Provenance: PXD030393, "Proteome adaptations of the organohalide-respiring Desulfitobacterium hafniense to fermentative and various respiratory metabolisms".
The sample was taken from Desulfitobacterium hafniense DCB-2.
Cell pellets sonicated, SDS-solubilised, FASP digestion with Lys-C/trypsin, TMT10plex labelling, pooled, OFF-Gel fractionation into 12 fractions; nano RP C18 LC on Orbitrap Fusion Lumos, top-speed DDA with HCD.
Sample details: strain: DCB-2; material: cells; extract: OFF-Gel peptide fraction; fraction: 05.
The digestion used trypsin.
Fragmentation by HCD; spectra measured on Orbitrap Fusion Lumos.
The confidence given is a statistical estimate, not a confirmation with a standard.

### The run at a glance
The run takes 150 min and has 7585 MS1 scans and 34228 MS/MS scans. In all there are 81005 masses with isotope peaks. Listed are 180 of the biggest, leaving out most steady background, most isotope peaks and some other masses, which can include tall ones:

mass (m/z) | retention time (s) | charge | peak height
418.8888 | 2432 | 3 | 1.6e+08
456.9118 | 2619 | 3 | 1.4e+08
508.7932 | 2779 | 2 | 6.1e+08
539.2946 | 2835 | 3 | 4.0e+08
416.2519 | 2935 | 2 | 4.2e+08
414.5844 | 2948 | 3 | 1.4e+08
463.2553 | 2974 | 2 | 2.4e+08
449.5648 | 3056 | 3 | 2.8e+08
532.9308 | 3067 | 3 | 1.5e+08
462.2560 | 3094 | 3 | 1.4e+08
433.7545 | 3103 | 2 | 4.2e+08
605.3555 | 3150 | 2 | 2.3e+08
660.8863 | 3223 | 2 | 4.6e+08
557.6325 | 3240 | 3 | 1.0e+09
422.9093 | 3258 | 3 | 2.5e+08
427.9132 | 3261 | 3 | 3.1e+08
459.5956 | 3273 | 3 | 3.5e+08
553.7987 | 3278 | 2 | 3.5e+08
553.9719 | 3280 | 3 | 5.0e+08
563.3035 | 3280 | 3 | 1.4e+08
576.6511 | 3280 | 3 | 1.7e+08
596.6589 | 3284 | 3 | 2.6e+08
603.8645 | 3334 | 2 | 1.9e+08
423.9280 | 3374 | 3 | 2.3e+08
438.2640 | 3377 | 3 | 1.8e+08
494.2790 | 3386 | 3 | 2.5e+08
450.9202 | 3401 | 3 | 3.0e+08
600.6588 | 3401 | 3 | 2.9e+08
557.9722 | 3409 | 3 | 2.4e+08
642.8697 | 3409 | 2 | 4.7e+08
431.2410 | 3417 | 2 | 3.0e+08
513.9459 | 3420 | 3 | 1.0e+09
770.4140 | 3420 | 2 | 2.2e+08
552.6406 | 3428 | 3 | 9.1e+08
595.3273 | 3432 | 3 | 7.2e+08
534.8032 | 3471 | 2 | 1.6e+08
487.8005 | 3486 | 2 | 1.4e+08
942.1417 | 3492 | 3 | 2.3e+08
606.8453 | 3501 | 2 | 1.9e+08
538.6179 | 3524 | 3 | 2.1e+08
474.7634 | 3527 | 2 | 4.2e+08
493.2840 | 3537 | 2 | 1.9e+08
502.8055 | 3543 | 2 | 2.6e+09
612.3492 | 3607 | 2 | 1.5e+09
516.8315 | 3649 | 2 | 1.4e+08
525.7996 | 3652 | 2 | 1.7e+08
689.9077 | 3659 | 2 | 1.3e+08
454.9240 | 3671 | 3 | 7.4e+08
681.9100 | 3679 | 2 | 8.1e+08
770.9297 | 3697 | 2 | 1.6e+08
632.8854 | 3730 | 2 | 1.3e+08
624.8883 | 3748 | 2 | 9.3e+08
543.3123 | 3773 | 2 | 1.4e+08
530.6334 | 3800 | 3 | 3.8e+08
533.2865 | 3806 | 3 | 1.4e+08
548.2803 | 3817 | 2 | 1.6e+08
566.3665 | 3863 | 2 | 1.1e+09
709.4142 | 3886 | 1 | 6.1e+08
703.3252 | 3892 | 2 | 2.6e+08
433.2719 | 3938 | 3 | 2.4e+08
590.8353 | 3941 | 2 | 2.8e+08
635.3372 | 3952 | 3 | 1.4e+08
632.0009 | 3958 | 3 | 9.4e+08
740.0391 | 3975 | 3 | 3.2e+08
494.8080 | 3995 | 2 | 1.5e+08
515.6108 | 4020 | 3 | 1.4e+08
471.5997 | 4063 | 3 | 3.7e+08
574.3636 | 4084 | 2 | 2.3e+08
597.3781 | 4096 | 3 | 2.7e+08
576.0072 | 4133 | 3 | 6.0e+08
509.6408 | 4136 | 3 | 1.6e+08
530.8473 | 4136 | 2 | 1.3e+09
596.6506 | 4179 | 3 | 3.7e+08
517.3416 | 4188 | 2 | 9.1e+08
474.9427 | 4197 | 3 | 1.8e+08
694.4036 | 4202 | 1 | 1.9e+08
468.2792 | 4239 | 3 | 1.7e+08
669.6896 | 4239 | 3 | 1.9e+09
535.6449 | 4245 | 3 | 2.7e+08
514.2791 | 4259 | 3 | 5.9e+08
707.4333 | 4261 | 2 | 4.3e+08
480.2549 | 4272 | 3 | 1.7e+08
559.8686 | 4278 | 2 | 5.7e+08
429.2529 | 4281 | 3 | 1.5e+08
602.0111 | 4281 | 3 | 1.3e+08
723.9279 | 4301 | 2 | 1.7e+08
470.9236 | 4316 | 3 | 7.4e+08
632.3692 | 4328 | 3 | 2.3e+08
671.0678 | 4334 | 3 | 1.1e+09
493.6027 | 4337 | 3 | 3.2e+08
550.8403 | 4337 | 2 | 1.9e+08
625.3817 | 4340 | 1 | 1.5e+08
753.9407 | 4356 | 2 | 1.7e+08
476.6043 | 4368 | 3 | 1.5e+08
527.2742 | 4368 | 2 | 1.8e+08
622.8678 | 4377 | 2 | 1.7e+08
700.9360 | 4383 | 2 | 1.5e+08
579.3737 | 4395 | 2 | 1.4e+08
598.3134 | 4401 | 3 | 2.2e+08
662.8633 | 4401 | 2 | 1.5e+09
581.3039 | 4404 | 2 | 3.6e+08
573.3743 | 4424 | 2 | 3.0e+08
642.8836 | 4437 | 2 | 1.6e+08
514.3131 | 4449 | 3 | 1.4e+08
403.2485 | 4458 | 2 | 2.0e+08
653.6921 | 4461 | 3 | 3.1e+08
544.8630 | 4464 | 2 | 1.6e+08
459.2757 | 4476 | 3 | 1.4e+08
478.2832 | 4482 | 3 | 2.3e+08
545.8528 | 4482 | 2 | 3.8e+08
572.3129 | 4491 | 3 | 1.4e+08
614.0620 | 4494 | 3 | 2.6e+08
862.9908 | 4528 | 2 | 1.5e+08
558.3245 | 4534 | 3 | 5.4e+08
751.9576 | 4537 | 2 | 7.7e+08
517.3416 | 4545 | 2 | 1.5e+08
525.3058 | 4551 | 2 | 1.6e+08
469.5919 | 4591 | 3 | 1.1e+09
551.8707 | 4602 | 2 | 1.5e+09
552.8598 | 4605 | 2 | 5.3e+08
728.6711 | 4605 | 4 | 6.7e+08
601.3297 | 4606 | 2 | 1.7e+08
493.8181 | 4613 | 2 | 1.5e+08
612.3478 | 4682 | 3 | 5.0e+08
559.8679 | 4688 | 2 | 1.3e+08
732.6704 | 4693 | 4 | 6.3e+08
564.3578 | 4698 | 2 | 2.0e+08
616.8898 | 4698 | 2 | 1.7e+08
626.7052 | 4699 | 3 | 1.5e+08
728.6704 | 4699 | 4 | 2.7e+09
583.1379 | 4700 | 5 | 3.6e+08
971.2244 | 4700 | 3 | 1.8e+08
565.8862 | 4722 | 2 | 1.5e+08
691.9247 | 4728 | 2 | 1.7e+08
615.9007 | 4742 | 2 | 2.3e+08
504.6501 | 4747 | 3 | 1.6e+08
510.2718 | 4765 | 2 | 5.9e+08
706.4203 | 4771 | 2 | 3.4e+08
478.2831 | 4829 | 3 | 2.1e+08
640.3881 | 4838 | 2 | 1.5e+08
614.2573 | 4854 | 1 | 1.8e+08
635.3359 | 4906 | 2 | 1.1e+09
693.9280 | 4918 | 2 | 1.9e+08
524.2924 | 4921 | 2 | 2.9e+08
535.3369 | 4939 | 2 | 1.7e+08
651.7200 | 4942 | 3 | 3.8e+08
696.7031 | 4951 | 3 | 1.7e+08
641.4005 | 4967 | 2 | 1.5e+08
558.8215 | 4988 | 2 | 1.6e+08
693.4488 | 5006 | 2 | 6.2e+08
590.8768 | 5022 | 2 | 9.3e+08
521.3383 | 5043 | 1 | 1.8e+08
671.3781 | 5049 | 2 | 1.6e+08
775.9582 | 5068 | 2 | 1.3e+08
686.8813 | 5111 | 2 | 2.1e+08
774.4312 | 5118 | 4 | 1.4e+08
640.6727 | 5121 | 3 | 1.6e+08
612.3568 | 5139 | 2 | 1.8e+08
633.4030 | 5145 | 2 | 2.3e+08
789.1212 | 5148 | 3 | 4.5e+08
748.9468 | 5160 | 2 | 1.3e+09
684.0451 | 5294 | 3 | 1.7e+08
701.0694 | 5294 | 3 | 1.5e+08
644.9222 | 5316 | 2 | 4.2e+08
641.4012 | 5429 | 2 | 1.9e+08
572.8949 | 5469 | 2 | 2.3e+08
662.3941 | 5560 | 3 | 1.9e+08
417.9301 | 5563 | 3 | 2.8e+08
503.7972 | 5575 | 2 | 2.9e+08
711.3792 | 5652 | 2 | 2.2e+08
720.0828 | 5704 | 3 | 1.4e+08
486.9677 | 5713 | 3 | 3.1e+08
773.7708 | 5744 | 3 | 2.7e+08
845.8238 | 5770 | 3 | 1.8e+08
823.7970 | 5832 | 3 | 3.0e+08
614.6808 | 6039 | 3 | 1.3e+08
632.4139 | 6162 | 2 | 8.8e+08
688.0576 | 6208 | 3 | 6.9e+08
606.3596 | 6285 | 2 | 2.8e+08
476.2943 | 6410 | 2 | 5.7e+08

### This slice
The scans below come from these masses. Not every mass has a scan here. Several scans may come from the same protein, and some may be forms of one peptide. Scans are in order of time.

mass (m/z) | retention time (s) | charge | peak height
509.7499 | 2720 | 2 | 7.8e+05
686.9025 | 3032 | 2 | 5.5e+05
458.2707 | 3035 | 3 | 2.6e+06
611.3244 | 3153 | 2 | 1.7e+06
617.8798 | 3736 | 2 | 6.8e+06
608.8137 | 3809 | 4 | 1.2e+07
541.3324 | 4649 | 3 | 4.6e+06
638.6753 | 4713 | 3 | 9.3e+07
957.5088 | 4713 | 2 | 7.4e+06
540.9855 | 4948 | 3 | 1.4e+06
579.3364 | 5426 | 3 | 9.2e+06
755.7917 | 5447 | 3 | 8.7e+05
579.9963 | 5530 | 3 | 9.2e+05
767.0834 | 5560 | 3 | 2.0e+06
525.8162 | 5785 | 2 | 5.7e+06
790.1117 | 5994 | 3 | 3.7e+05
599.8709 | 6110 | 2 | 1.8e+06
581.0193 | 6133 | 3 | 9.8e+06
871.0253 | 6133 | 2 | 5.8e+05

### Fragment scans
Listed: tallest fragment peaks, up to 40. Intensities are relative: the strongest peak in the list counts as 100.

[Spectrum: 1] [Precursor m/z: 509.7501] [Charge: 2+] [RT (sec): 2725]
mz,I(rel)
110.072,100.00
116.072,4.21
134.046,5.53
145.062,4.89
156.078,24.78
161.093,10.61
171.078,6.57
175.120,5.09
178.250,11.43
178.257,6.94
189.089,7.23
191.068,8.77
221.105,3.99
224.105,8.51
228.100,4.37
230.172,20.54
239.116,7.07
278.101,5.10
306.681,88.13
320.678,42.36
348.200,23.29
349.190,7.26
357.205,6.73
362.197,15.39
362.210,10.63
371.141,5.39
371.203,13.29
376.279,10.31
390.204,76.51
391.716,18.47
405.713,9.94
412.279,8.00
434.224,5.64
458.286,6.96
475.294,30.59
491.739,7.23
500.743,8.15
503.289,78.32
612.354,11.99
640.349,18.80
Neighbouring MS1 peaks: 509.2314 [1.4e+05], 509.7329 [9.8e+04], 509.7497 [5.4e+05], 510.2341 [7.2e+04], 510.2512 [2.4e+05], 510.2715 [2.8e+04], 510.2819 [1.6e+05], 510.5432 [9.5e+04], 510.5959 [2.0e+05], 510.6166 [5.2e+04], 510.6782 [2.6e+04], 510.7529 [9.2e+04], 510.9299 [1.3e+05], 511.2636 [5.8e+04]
Fragment annotation: 110.072 Imm-H, 503.289 b2, 390.204 b1, 475.294 a2, 230.172 whole tag, 640.349 b3, 362.197 b4-H2O++, 371.203 b4++, 612.354 a3, 362.210 a1, 161.093 internal TS-CO, 405.713 b5-H2O++, 191.068 y2, 500.743 prec-H2O++, 189.089 internal TS, 239.116 internal HT, 171.078 internal TS-H2O, 434.224 b6-H2O++, 134.046 y1, 278.101 y3, 145.062 internal SG, 221.105 internal HT-H2O
Proposed peptide: [+229.1629]-C[+57.0215]IHTSGD (98%)

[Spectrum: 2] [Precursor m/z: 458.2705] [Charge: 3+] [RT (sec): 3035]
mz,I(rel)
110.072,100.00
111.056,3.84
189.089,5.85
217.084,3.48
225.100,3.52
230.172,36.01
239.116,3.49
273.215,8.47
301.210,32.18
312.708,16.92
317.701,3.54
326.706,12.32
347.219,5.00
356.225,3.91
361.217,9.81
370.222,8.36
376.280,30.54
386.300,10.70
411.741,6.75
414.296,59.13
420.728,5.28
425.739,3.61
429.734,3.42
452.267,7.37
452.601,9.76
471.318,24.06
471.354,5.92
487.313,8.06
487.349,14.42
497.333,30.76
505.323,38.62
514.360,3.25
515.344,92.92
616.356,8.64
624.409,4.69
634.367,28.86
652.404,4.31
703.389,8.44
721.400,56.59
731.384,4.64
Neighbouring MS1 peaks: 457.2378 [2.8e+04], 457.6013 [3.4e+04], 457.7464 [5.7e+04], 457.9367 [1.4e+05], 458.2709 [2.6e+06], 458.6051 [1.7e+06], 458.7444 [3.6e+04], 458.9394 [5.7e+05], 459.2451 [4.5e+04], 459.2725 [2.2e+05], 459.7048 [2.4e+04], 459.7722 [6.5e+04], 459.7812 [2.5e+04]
Fragment annotation: 110.072 Imm-H, 515.344 b3, 414.296 b2, 721.400 y4, 505.323 y2, 230.172 whole tag, 301.210 b1, 497.333 b3-H2O, 376.280 y1, 634.367 y3, 487.349 a3, 326.706 b4++, 386.300 a2, 361.217 b5-H2O++, 452.601 prec-H2O+++ iso1, 616.356 y3-H2O, 273.215 a1, 703.389 y4-H2O, 370.222 b5++, 487.313 y2-H2O, 452.267 prec-H2O+++, 189.089 internal SE-CO, 420.728 y5-H2O++, 624.409 a4, 652.404 b4, 425.739 b6-H2O++, 317.701 b4-H2O++, 225.100 internal HS, 239.116 internal TH, 217.084 internal SE, 429.734 y5++
Proposed peptide: [+229.1629]-ALTHSEEK[+229.1629] (99%)

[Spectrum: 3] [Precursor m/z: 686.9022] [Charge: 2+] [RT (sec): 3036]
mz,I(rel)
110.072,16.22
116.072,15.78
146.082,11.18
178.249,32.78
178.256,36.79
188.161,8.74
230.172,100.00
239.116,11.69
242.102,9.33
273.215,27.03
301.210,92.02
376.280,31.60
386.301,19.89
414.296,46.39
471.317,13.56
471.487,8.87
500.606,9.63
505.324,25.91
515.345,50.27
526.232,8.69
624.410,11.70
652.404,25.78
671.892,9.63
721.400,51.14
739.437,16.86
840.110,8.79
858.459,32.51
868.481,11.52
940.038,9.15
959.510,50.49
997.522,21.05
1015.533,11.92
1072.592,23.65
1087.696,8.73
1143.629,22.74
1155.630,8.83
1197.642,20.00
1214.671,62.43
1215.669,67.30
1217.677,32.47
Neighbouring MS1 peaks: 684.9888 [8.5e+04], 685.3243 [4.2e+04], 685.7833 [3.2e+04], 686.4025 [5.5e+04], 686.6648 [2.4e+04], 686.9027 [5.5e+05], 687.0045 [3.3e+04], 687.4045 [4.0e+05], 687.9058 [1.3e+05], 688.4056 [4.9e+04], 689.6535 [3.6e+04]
The same neutral mass as scan 2, at another charge and at about the same time. Shared peaks include that scan's b1, b2, b3, b4, y1, y2 and y4.
Fragment annotation: 230.172 whole tag, 301.210 b1, 721.400 y4, 959.510 y6, 515.345 b3, 414.296 b2, 858.459 y5, 376.280 y1, 273.215 a1, 505.324 y2, 652.404 b4, 1072.592 y7, 997.522 b7, 386.301 a2, 739.437 b5, 110.072 Imm-H, 624.410 a4, 239.116 internal TH, 868.481 b6
Proposed peptide: [+229.1629]-ALTHSEEK[+229.1629] (99%)

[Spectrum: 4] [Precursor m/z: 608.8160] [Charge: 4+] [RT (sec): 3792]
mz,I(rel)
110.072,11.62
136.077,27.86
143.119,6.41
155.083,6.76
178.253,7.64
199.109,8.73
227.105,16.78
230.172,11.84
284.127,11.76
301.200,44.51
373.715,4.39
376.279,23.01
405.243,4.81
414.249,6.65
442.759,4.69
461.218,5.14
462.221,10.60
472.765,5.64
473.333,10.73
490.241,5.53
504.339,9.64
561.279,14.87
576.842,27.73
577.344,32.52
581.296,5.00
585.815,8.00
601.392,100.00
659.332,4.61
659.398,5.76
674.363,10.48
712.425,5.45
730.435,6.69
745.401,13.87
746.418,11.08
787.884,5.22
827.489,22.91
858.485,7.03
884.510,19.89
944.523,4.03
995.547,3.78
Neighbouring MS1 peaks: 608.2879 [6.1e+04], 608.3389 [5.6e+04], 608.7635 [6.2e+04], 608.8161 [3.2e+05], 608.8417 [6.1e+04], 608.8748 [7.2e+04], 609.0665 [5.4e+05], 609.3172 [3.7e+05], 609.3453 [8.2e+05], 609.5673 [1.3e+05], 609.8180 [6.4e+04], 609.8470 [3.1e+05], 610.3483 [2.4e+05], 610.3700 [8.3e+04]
Fragment annotation: 561.279 y5, 745.401 y7, 230.172 whole tag, 110.072 Imm-H, 746.418 b4, 674.363 y6, 585.815 b8++, 858.485 y8, 472.765 b6++, 490.241 y4, 787.884 b11++, 659.332 b9++, 373.715 b4++, 944.523 b6
Proposed peptide: [+229.1629]-HIEHPTPEM[+15.9949]QELALANNSR (99%)

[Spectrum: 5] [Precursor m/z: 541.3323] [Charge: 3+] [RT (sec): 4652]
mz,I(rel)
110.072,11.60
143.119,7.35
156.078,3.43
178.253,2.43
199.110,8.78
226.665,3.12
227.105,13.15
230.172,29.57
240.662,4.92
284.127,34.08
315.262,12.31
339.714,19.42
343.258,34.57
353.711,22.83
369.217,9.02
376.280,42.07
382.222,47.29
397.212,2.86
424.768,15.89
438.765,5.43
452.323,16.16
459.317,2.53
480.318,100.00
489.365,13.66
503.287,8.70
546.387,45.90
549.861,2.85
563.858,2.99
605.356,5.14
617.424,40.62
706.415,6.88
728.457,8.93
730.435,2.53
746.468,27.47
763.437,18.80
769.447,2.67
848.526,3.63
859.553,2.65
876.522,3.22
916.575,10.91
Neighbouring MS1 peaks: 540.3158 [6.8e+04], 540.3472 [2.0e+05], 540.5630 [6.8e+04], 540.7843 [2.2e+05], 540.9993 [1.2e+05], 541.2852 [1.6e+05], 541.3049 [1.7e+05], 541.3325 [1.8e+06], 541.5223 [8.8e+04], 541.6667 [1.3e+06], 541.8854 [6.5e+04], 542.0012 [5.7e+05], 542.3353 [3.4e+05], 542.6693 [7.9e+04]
Fragment annotation: 480.318 b2, 382.222 b5++, 546.387 y3, 376.280 y1, 617.424 y4, 343.258 b1, 284.127 internal PQ[+0.9840]G, 230.172 whole tag, 746.468 y5, 353.711 b4++, 763.437 b5, 452.323 a2, 489.365 y2, 227.105 internal PQ[+0.9840], 315.262 a1, 110.072 Imm-H, 916.575 y7, 728.457 y5-H2O, 199.110 internal PQ[+0.9840]-CO, 503.287 b7++, 706.415 b4, 438.765 b6++, 240.662 b2++, 848.526 a6, 876.522 b6, 397.212 internal PQ[+0.9840]GI, 859.553 y6
Proposed peptide: [+229.1629]-IHPQ[+0.9840]GIEAGLK[+229.1629] (98%)

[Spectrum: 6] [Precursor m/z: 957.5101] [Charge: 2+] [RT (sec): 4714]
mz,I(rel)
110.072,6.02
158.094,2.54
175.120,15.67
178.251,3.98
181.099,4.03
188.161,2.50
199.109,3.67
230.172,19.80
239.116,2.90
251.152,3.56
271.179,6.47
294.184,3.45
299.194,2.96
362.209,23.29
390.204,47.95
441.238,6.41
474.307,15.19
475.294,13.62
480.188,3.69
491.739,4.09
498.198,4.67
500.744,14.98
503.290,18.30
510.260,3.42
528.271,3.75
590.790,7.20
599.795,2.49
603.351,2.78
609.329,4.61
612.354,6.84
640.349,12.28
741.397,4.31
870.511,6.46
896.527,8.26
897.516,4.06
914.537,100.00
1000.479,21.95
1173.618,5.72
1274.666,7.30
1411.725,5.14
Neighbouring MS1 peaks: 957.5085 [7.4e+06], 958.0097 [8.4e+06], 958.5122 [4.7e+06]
Compared with scan 1, this peptide measures about 895.52 Da heavier. Recurring here: scan 1's b1, b2 and b3. Shifted by that mass: scan 1's y3 to 1173.618 (y11 here).
Fragment annotation: 914.537 y8, 390.204 b1, 362.209 a1, 1000.479 b7, 230.172 whole tag, 503.290 b2, 175.120 y1, 474.307 y4, 500.744 b7++, 475.294 a2, 640.349 b3, 896.527 y8-H2O, 1274.666 y12, 590.790 b9-H2O++, 612.354 a3, 271.179 y2-NH3, 441.238 internal PTLE, 110.072 Imm-H, 1173.618 y11, 1411.725 y13, 741.397 b4, 491.739 b7-H2O++, 897.516 y8-NH3, 181.099 internal PT-H2O, 528.271 internal PTLES, 199.109 internal PT, 251.152 internal IH, 239.116 internal HT, 603.351 y5, 158.094 y1-NH3, 599.795 b9++
Proposed peptide: [+229.1629]-C[+57.0215]IHTSGDPTLESVIR (99%)

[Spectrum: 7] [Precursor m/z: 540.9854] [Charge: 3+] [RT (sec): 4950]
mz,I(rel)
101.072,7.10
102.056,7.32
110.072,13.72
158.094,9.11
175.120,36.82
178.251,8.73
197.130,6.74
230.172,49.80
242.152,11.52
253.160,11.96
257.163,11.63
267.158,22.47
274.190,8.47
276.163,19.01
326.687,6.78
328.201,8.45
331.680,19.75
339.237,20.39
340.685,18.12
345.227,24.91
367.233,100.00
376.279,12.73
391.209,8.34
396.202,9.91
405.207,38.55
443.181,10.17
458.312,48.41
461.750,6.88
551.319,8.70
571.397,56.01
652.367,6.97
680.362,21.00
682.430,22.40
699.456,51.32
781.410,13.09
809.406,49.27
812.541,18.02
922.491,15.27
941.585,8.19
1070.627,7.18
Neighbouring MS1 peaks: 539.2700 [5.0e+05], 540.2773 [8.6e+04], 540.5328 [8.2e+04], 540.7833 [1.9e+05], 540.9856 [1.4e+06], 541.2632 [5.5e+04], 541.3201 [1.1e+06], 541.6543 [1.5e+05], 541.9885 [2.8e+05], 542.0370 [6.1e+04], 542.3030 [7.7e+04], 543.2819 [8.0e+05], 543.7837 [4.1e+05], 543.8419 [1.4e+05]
Fragment annotation: 367.233 b1, 571.397 y5, 699.456 y6, 230.172 whole tag, 809.406 b5, 458.312 y4, 405.207 b5++, 175.120 y1, 345.227 y3, 267.158 b3-H2O++, 682.430 y6-NH3, 680.362 b4, 339.237 a1, 331.680 b4-H2O++, 276.163 b3++, 340.685 b4++, 812.541 y7, 922.491 b6, 110.072 Imm-H, 781.410 a5, 257.163 y2-NH3, 242.152 internal LQ, 443.181 internal PSEE, 396.202 b5-H2O++, 158.094 y1-NH3, 551.319 b3, 274.190 y2, 328.201 y3-NH3, 941.585 y8, 102.056 Imm-E, 1070.627 y9, 101.072 Imm-Q, 652.367 a4, 461.750 b6++
Proposed peptide: [+229.1629]-HPSEELQLLAVR (99%)

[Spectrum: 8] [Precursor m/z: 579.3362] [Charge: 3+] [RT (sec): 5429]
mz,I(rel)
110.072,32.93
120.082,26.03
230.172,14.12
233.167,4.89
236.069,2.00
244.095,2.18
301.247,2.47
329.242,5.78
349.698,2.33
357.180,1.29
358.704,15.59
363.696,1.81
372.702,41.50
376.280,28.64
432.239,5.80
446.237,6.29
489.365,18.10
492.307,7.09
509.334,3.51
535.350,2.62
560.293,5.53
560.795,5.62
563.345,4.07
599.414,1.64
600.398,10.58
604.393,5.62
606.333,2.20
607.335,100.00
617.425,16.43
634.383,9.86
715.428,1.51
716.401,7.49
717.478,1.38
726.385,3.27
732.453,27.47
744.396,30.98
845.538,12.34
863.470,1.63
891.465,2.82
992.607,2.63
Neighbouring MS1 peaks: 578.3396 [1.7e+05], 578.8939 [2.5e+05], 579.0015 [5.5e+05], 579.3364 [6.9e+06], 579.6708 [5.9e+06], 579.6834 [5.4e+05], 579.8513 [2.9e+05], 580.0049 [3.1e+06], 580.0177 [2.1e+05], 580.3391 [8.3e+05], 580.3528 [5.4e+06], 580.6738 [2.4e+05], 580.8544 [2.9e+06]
Fragment annotation: 607.335 b3, 372.702 b4++, 110.072 Imm-H, 744.396 b4, 376.280 y1, 732.453 y4, 120.082 Imm-F, 489.365 y2, 617.425 y3, 230.172 whole tag, 845.538 y5, 600.398 y3-NH3, 716.401 a4, 492.307 b2, 446.237 b5++, 329.242 b1, 560.795 b7++ iso1, 560.293 b7++, 726.385 b4-H2O, 891.465 b5, 992.607 y6, 301.247 a1, 244.095 internal DQ, 363.696 b4-H2O++, 599.414 y3-H2O, 863.470 a5, 715.428 y4-NH3, 357.180 internal IDQ
Proposed peptide: [+229.1629]-VYDHFIDQIK[+229.1629] (99%)

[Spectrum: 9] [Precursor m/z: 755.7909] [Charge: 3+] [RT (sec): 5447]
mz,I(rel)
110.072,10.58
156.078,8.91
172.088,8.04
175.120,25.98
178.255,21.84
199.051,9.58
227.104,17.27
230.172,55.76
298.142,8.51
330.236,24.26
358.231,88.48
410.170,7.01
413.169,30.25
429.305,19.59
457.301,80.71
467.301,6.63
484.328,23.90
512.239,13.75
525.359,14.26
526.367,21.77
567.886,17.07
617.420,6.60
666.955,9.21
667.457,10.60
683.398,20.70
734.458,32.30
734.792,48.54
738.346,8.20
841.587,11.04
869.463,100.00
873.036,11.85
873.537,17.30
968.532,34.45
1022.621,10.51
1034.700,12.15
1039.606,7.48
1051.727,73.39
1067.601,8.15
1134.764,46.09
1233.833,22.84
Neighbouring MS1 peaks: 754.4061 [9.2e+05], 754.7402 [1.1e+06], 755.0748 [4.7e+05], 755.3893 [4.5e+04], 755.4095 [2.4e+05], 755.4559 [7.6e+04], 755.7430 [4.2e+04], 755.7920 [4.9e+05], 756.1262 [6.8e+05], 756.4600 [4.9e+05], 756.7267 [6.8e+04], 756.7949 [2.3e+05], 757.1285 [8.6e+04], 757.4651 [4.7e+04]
Fragment annotation: 869.463 b6, 358.231 b1, 457.301 b2, 1051.727 y7, 230.172 whole tag, 734.792 prec-CH4SO+++ iso1, 1134.764 y8-CH4SO, 968.532 b7, 734.458 prec-CH4SO+++, 413.169 internal PEAD, 175.120 y1, 330.236 a1, 484.328 y4, 1233.833 y9-CH4SO, 526.367 y7++, 683.398 b4, 429.305 a2, 227.104 internal PE, 512.239 internal PEADV, 1034.700 y7-NH3, 841.587 y5, 298.142 internal PEA, 1067.601 b8, 1039.606 a8, 467.301 y4-NH3
Proposed peptide: [+229.1629]-QVPEADVVM[+15.9949]PLK[+229.1629]PVIR (99%)

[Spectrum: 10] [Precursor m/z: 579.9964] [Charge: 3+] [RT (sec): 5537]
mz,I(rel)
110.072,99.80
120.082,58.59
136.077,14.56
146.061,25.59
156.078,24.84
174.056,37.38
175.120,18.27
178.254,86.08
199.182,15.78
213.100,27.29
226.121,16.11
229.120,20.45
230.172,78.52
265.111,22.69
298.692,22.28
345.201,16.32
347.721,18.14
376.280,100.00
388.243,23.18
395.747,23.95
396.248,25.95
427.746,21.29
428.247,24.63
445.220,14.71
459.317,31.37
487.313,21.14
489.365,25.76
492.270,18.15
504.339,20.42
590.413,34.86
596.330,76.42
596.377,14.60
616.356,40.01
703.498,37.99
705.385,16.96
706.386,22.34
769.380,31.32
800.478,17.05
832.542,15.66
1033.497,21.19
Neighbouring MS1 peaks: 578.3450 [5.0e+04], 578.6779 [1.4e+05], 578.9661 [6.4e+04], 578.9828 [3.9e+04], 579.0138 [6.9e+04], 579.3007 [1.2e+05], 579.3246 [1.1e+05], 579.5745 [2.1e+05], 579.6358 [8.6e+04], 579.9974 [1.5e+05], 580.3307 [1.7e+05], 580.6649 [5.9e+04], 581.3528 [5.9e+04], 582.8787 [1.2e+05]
Fragment annotation: 376.280 y1, 110.072 Imm-H, 230.172 whole tag, 120.082 Imm-F, 703.498 y4, 590.413 y3, 769.380 b4, 489.365 y2, 492.270 b2, 345.201 b1, 832.542 y5
Proposed peptide: [+229.1629]-DFSW[+3.9949]HEITLK[+229.1629] (90%)

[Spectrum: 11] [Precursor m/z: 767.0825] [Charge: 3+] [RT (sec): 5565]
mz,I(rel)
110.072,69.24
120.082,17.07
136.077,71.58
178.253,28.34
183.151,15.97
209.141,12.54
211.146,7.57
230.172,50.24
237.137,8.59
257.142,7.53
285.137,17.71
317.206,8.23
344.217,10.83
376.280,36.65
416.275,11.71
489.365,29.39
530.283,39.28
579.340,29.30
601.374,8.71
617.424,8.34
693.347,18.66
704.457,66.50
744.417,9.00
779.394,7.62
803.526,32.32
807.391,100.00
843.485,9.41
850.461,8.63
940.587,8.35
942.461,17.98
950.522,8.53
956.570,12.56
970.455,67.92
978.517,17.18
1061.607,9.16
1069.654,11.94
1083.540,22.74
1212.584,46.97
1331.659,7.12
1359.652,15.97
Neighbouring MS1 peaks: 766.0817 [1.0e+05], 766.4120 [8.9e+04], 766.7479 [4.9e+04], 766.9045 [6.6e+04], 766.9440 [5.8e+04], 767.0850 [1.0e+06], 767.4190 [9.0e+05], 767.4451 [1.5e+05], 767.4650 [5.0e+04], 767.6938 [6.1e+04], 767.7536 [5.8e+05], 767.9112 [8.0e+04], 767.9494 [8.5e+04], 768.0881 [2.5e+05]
Fragment annotation: 807.391 b5, 136.077 Imm-Y, 110.072 Imm-H, 970.455 b6, 704.457 y4, 230.172 whole tag, 1212.584 b8, 530.283 b3, 376.280 y1, 803.526 y5, 489.365 y2, 1083.540 b7, 693.347 b4, 942.461 a6, 285.137 internal FH, 978.517 y14++, 120.082 Imm-F, 1359.652 b9, 209.141 internal HV-CO, 1069.654 y7-H2O, 344.217 b1, 237.137 internal HV, 940.587 y6, 617.424 y3, 779.394 a5, 257.142 internal FH-CO, 1331.659 a9
Proposed peptide: [+229.1629]-NADYNYLEFHVSQIK[+229.1629] (99%)

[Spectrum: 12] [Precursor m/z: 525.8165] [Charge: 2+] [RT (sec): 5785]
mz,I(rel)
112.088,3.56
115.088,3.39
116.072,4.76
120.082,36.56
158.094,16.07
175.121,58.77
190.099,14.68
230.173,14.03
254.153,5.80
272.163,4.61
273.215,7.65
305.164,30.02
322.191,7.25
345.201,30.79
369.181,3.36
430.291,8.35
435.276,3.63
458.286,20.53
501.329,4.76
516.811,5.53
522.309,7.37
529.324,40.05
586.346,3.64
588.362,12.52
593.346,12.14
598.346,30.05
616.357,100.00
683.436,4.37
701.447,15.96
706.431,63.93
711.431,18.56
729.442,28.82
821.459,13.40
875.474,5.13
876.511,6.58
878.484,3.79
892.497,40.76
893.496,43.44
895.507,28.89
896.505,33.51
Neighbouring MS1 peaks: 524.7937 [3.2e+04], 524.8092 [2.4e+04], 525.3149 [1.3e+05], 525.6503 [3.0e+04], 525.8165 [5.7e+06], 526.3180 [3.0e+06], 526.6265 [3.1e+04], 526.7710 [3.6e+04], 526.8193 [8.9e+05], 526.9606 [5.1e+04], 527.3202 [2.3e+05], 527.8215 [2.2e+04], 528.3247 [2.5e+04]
Fragment annotation: 616.357 b4, 706.431 y6, 175.121 y1, 529.324 b3, 120.082 Imm-F, 345.201 b1, 598.346 b4-H2O, 305.164 y2-NH3, 729.442 b5, 458.286 b2, 711.431 b5-H2O, 158.094 y1-NH3, 701.447 a5, 230.173 whole tag, 588.362 a4, 593.346 y5, 430.291 a2, 522.309 y4, 322.191 y2, 876.511 b6, 254.153 internal LAS-H2O, 516.811 prec-H2O++, 501.329 a3, 272.163 internal LAS, 435.276 y3, 112.088 Imm-R-NH3
Proposed peptide: [+229.1629]-DLASIFR (99%)

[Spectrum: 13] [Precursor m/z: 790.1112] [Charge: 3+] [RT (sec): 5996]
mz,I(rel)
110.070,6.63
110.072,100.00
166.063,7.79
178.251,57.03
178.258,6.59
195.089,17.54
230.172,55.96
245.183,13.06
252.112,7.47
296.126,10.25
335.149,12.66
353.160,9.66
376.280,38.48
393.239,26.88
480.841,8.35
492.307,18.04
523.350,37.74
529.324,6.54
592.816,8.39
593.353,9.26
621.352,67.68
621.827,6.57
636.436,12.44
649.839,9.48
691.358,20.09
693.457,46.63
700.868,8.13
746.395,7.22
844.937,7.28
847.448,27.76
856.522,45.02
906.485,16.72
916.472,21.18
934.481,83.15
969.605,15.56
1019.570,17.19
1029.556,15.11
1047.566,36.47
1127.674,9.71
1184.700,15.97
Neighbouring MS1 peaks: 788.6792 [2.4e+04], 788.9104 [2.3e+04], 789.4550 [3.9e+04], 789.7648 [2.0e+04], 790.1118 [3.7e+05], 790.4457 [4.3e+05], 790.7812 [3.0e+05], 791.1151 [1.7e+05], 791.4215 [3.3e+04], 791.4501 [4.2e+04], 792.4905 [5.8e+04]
Fragment annotation: 110.072 Imm-H, 934.481 b6, 621.352 b3, 230.172 whole tag, 693.457 y4, 856.522 y5, 376.280 y1, 523.350 y2, 1047.566 b7, 847.448 b5, 393.239 b1, 916.472 b6-H2O, 691.358 b11-H2O++, 492.307 b2, 195.089 internal HG, 1019.570 a7, 906.485 a6, 1184.700 y9, 969.605 y6, 1029.556 b7-H2O, 636.436 y3, 1127.674 y8, 353.160 internal HGGT, 649.839 b10++, 593.353 a3, 592.816 b8++, 252.112 internal HGG
Proposed peptide: [+229.1629]-YVEPESIHGGTLYGIFK[+229.1629] (99%)

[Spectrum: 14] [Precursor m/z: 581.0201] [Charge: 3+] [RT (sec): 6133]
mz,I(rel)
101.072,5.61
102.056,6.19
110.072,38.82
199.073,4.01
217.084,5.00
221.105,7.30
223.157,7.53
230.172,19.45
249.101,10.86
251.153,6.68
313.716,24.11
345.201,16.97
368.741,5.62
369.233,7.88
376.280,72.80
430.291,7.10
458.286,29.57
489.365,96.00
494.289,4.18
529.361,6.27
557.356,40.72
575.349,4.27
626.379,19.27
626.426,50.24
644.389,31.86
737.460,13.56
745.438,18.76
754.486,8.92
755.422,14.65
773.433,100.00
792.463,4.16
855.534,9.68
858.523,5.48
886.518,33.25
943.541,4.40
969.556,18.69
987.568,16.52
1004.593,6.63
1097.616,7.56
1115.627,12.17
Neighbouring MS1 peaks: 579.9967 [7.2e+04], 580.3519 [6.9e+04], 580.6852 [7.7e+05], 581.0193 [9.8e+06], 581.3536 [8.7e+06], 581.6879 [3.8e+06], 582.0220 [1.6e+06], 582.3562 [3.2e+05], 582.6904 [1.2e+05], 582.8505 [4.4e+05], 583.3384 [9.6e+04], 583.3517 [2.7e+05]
Fragment annotation: 773.433 b5, 489.365 y2, 376.280 y1, 626.426 y3, 557.356 b3, 110.072 Imm-H, 886.518 b6, 644.389 b4, 458.286 b2, 313.716 y3++, 230.172 whole tag, 626.379 b4-H2O, 745.438 a5, 969.556 b7-H2O, 345.201 b1, 987.568 b7, 755.422 b5-H2O, 737.460 y4-NH3, 1115.627 b8, 855.534 y5, 754.486 y4, 369.233 y4-NH3++, 1097.616 b8-H2O, 223.157 internal HL-CO, 430.291 a2, 251.153 internal HL, 529.361 a3, 102.056 Imm-E, 101.072 Imm-Q, 858.523 a6, 217.084 internal SE, 575.349 prec-NH3+++, 199.073 internal SE-H2O
Proposed peptide: [+229.1629]-DLVSELTQHLK[+229.1629] (99%)

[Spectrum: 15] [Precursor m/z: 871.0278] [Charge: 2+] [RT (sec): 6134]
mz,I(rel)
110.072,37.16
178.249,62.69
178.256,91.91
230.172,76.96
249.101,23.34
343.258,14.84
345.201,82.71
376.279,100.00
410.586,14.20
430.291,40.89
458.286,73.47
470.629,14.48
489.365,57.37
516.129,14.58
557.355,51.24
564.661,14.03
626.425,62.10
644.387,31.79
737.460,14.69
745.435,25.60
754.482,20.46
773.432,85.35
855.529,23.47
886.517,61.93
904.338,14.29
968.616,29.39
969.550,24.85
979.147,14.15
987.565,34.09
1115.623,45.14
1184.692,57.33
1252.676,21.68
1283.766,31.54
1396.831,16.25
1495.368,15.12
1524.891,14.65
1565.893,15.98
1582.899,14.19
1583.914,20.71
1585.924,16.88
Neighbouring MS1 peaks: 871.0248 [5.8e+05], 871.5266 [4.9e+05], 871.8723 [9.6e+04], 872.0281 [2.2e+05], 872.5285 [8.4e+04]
Same neutral mass as scan 14, at another charge and at about the same time. The peaks in common include scan 14's b6, b7, b8, y1, y2, y3, y4 and y5.
Fragment annotation: 376.279 y1, 773.432 b5, 345.201 b1, 230.172 whole tag, 458.286 b2, 626.425 y3, 886.517 b6, 489.365 y2, 1184.692 y8, 557.355 b3, 1115.623 b8, 430.291 a2, 110.072 Imm-H, 987.565 b7, 644.387 b4, 1283.766 y9, 968.616 y6, 745.435 a5, 969.550 b7-H2O, 855.529 y5, 1252.676 b9, 754.482 y4, 737.460 y4-NH3
Proposed peptide: [+229.1629]-DLVSELTQHLK[+229.1629] (99%)

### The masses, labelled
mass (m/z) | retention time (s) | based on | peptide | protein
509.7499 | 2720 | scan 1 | [+229.1629]-C[+57.0215]IHTSGD | Precorrin-8X methylmutase CbiC/CobH (B8G241)
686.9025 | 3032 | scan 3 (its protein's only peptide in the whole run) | [+229.1629]-ALTHSEEK[+229.1629] | Pyruvate phosphate dikinase PEP/pyruvate-binding (B8FZN2) (rests on one peptide)
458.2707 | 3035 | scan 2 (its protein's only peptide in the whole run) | [+229.1629]-ALTHSEEK[+229.1629] | Pyruvate phosphate dikinase PEP/pyruvate-binding (B8FZN2) (rests on one peptide)
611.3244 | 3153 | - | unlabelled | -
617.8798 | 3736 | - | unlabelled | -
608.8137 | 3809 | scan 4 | [+229.1629]-HIEHPTPEM[+15.9949]QELALANNSR | DUF4116 domain-containing protein (B8FRU2)
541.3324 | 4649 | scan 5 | [+229.1629]-IHPQ[+0.9840]GIEAGLK[+229.1629] | Precorrin-8X methylmutase CbiC/CobH (B8G241)
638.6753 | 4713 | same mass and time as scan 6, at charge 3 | [+229.1629]-C[+57.0215]IHTSGDPTLESVIR | Precorrin-8X methylmutase CbiC/CobH (B8G241)
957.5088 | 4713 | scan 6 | [+229.1629]-C[+57.0215]IHTSGDPTLESVIR | Precorrin-8X methylmutase CbiC/CobH (B8G241)
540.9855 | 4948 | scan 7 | [+229.1629]-HPSEELQLLAVR | DUF4116 domain-containing protein (B8FRU2)
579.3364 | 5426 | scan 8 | [+229.1629]-VYDHFIDQIK[+229.1629] | Radical SAM domain protein (B8FYM5)
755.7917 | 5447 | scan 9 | [+229.1629]-QVPEADVVM[+15.9949]PLK[+229.1629]PVIR | PSP1 domain protein (B8FY26)
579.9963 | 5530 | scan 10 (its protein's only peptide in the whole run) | [+229.1629]-DFSW[+3.9949]HEITLK[+229.1629] | Peptidase C26 (B8G287) (rests on one peptide)
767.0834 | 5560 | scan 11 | [+229.1629]-NADYNYLEFHVSQIK[+229.1629] | Radical SAM domain protein (B8FYM5)
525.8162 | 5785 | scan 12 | [+229.1629]-DLASIFR | PSP1 domain protein (B8FY26)
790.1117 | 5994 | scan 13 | [+229.1629]-YVEPESIHGGTLYGIFK[+229.1629] | Prokaryotic membrane lipoprotein lipid attachment site profile (B8FUF6)
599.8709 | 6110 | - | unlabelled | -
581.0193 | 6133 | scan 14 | [+229.1629]-DLVSELTQHLK[+229.1629] | Radical SAM domain protein (B8FYM5)
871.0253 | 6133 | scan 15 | [+229.1629]-DLVSELTQHLK[+229.1629] | Radical SAM domain protein (B8FYM5)

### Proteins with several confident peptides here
- Scans 1, 5 and 6: 3 peptides of Precorrin-8X methylmutase CbiC/CobH (Dhaf_1303, B8G241). These scans cover residues 38-63 of its 212 residues.
- Scans 4 and 7: 2 peptides of DUF4116 domain-containing protein (Dhaf_2043, B8FRU2). These scans cover residues 41-59 and 110-121 of its 266 residues.
- Scans 8, 11, 14 and 15: 3 peptides of Radical SAM domain protein (Dhaf_2925, B8FYM5). These scans cover residues 28-37, 123-133 and 382-396 of its 440 residues.
- Scans 9 and 12: 2 peptides of PSP1 domain protein (Dhaf_0062, B8FY26). These scans cover residues 50-65 and 132-138 of its 282 residues.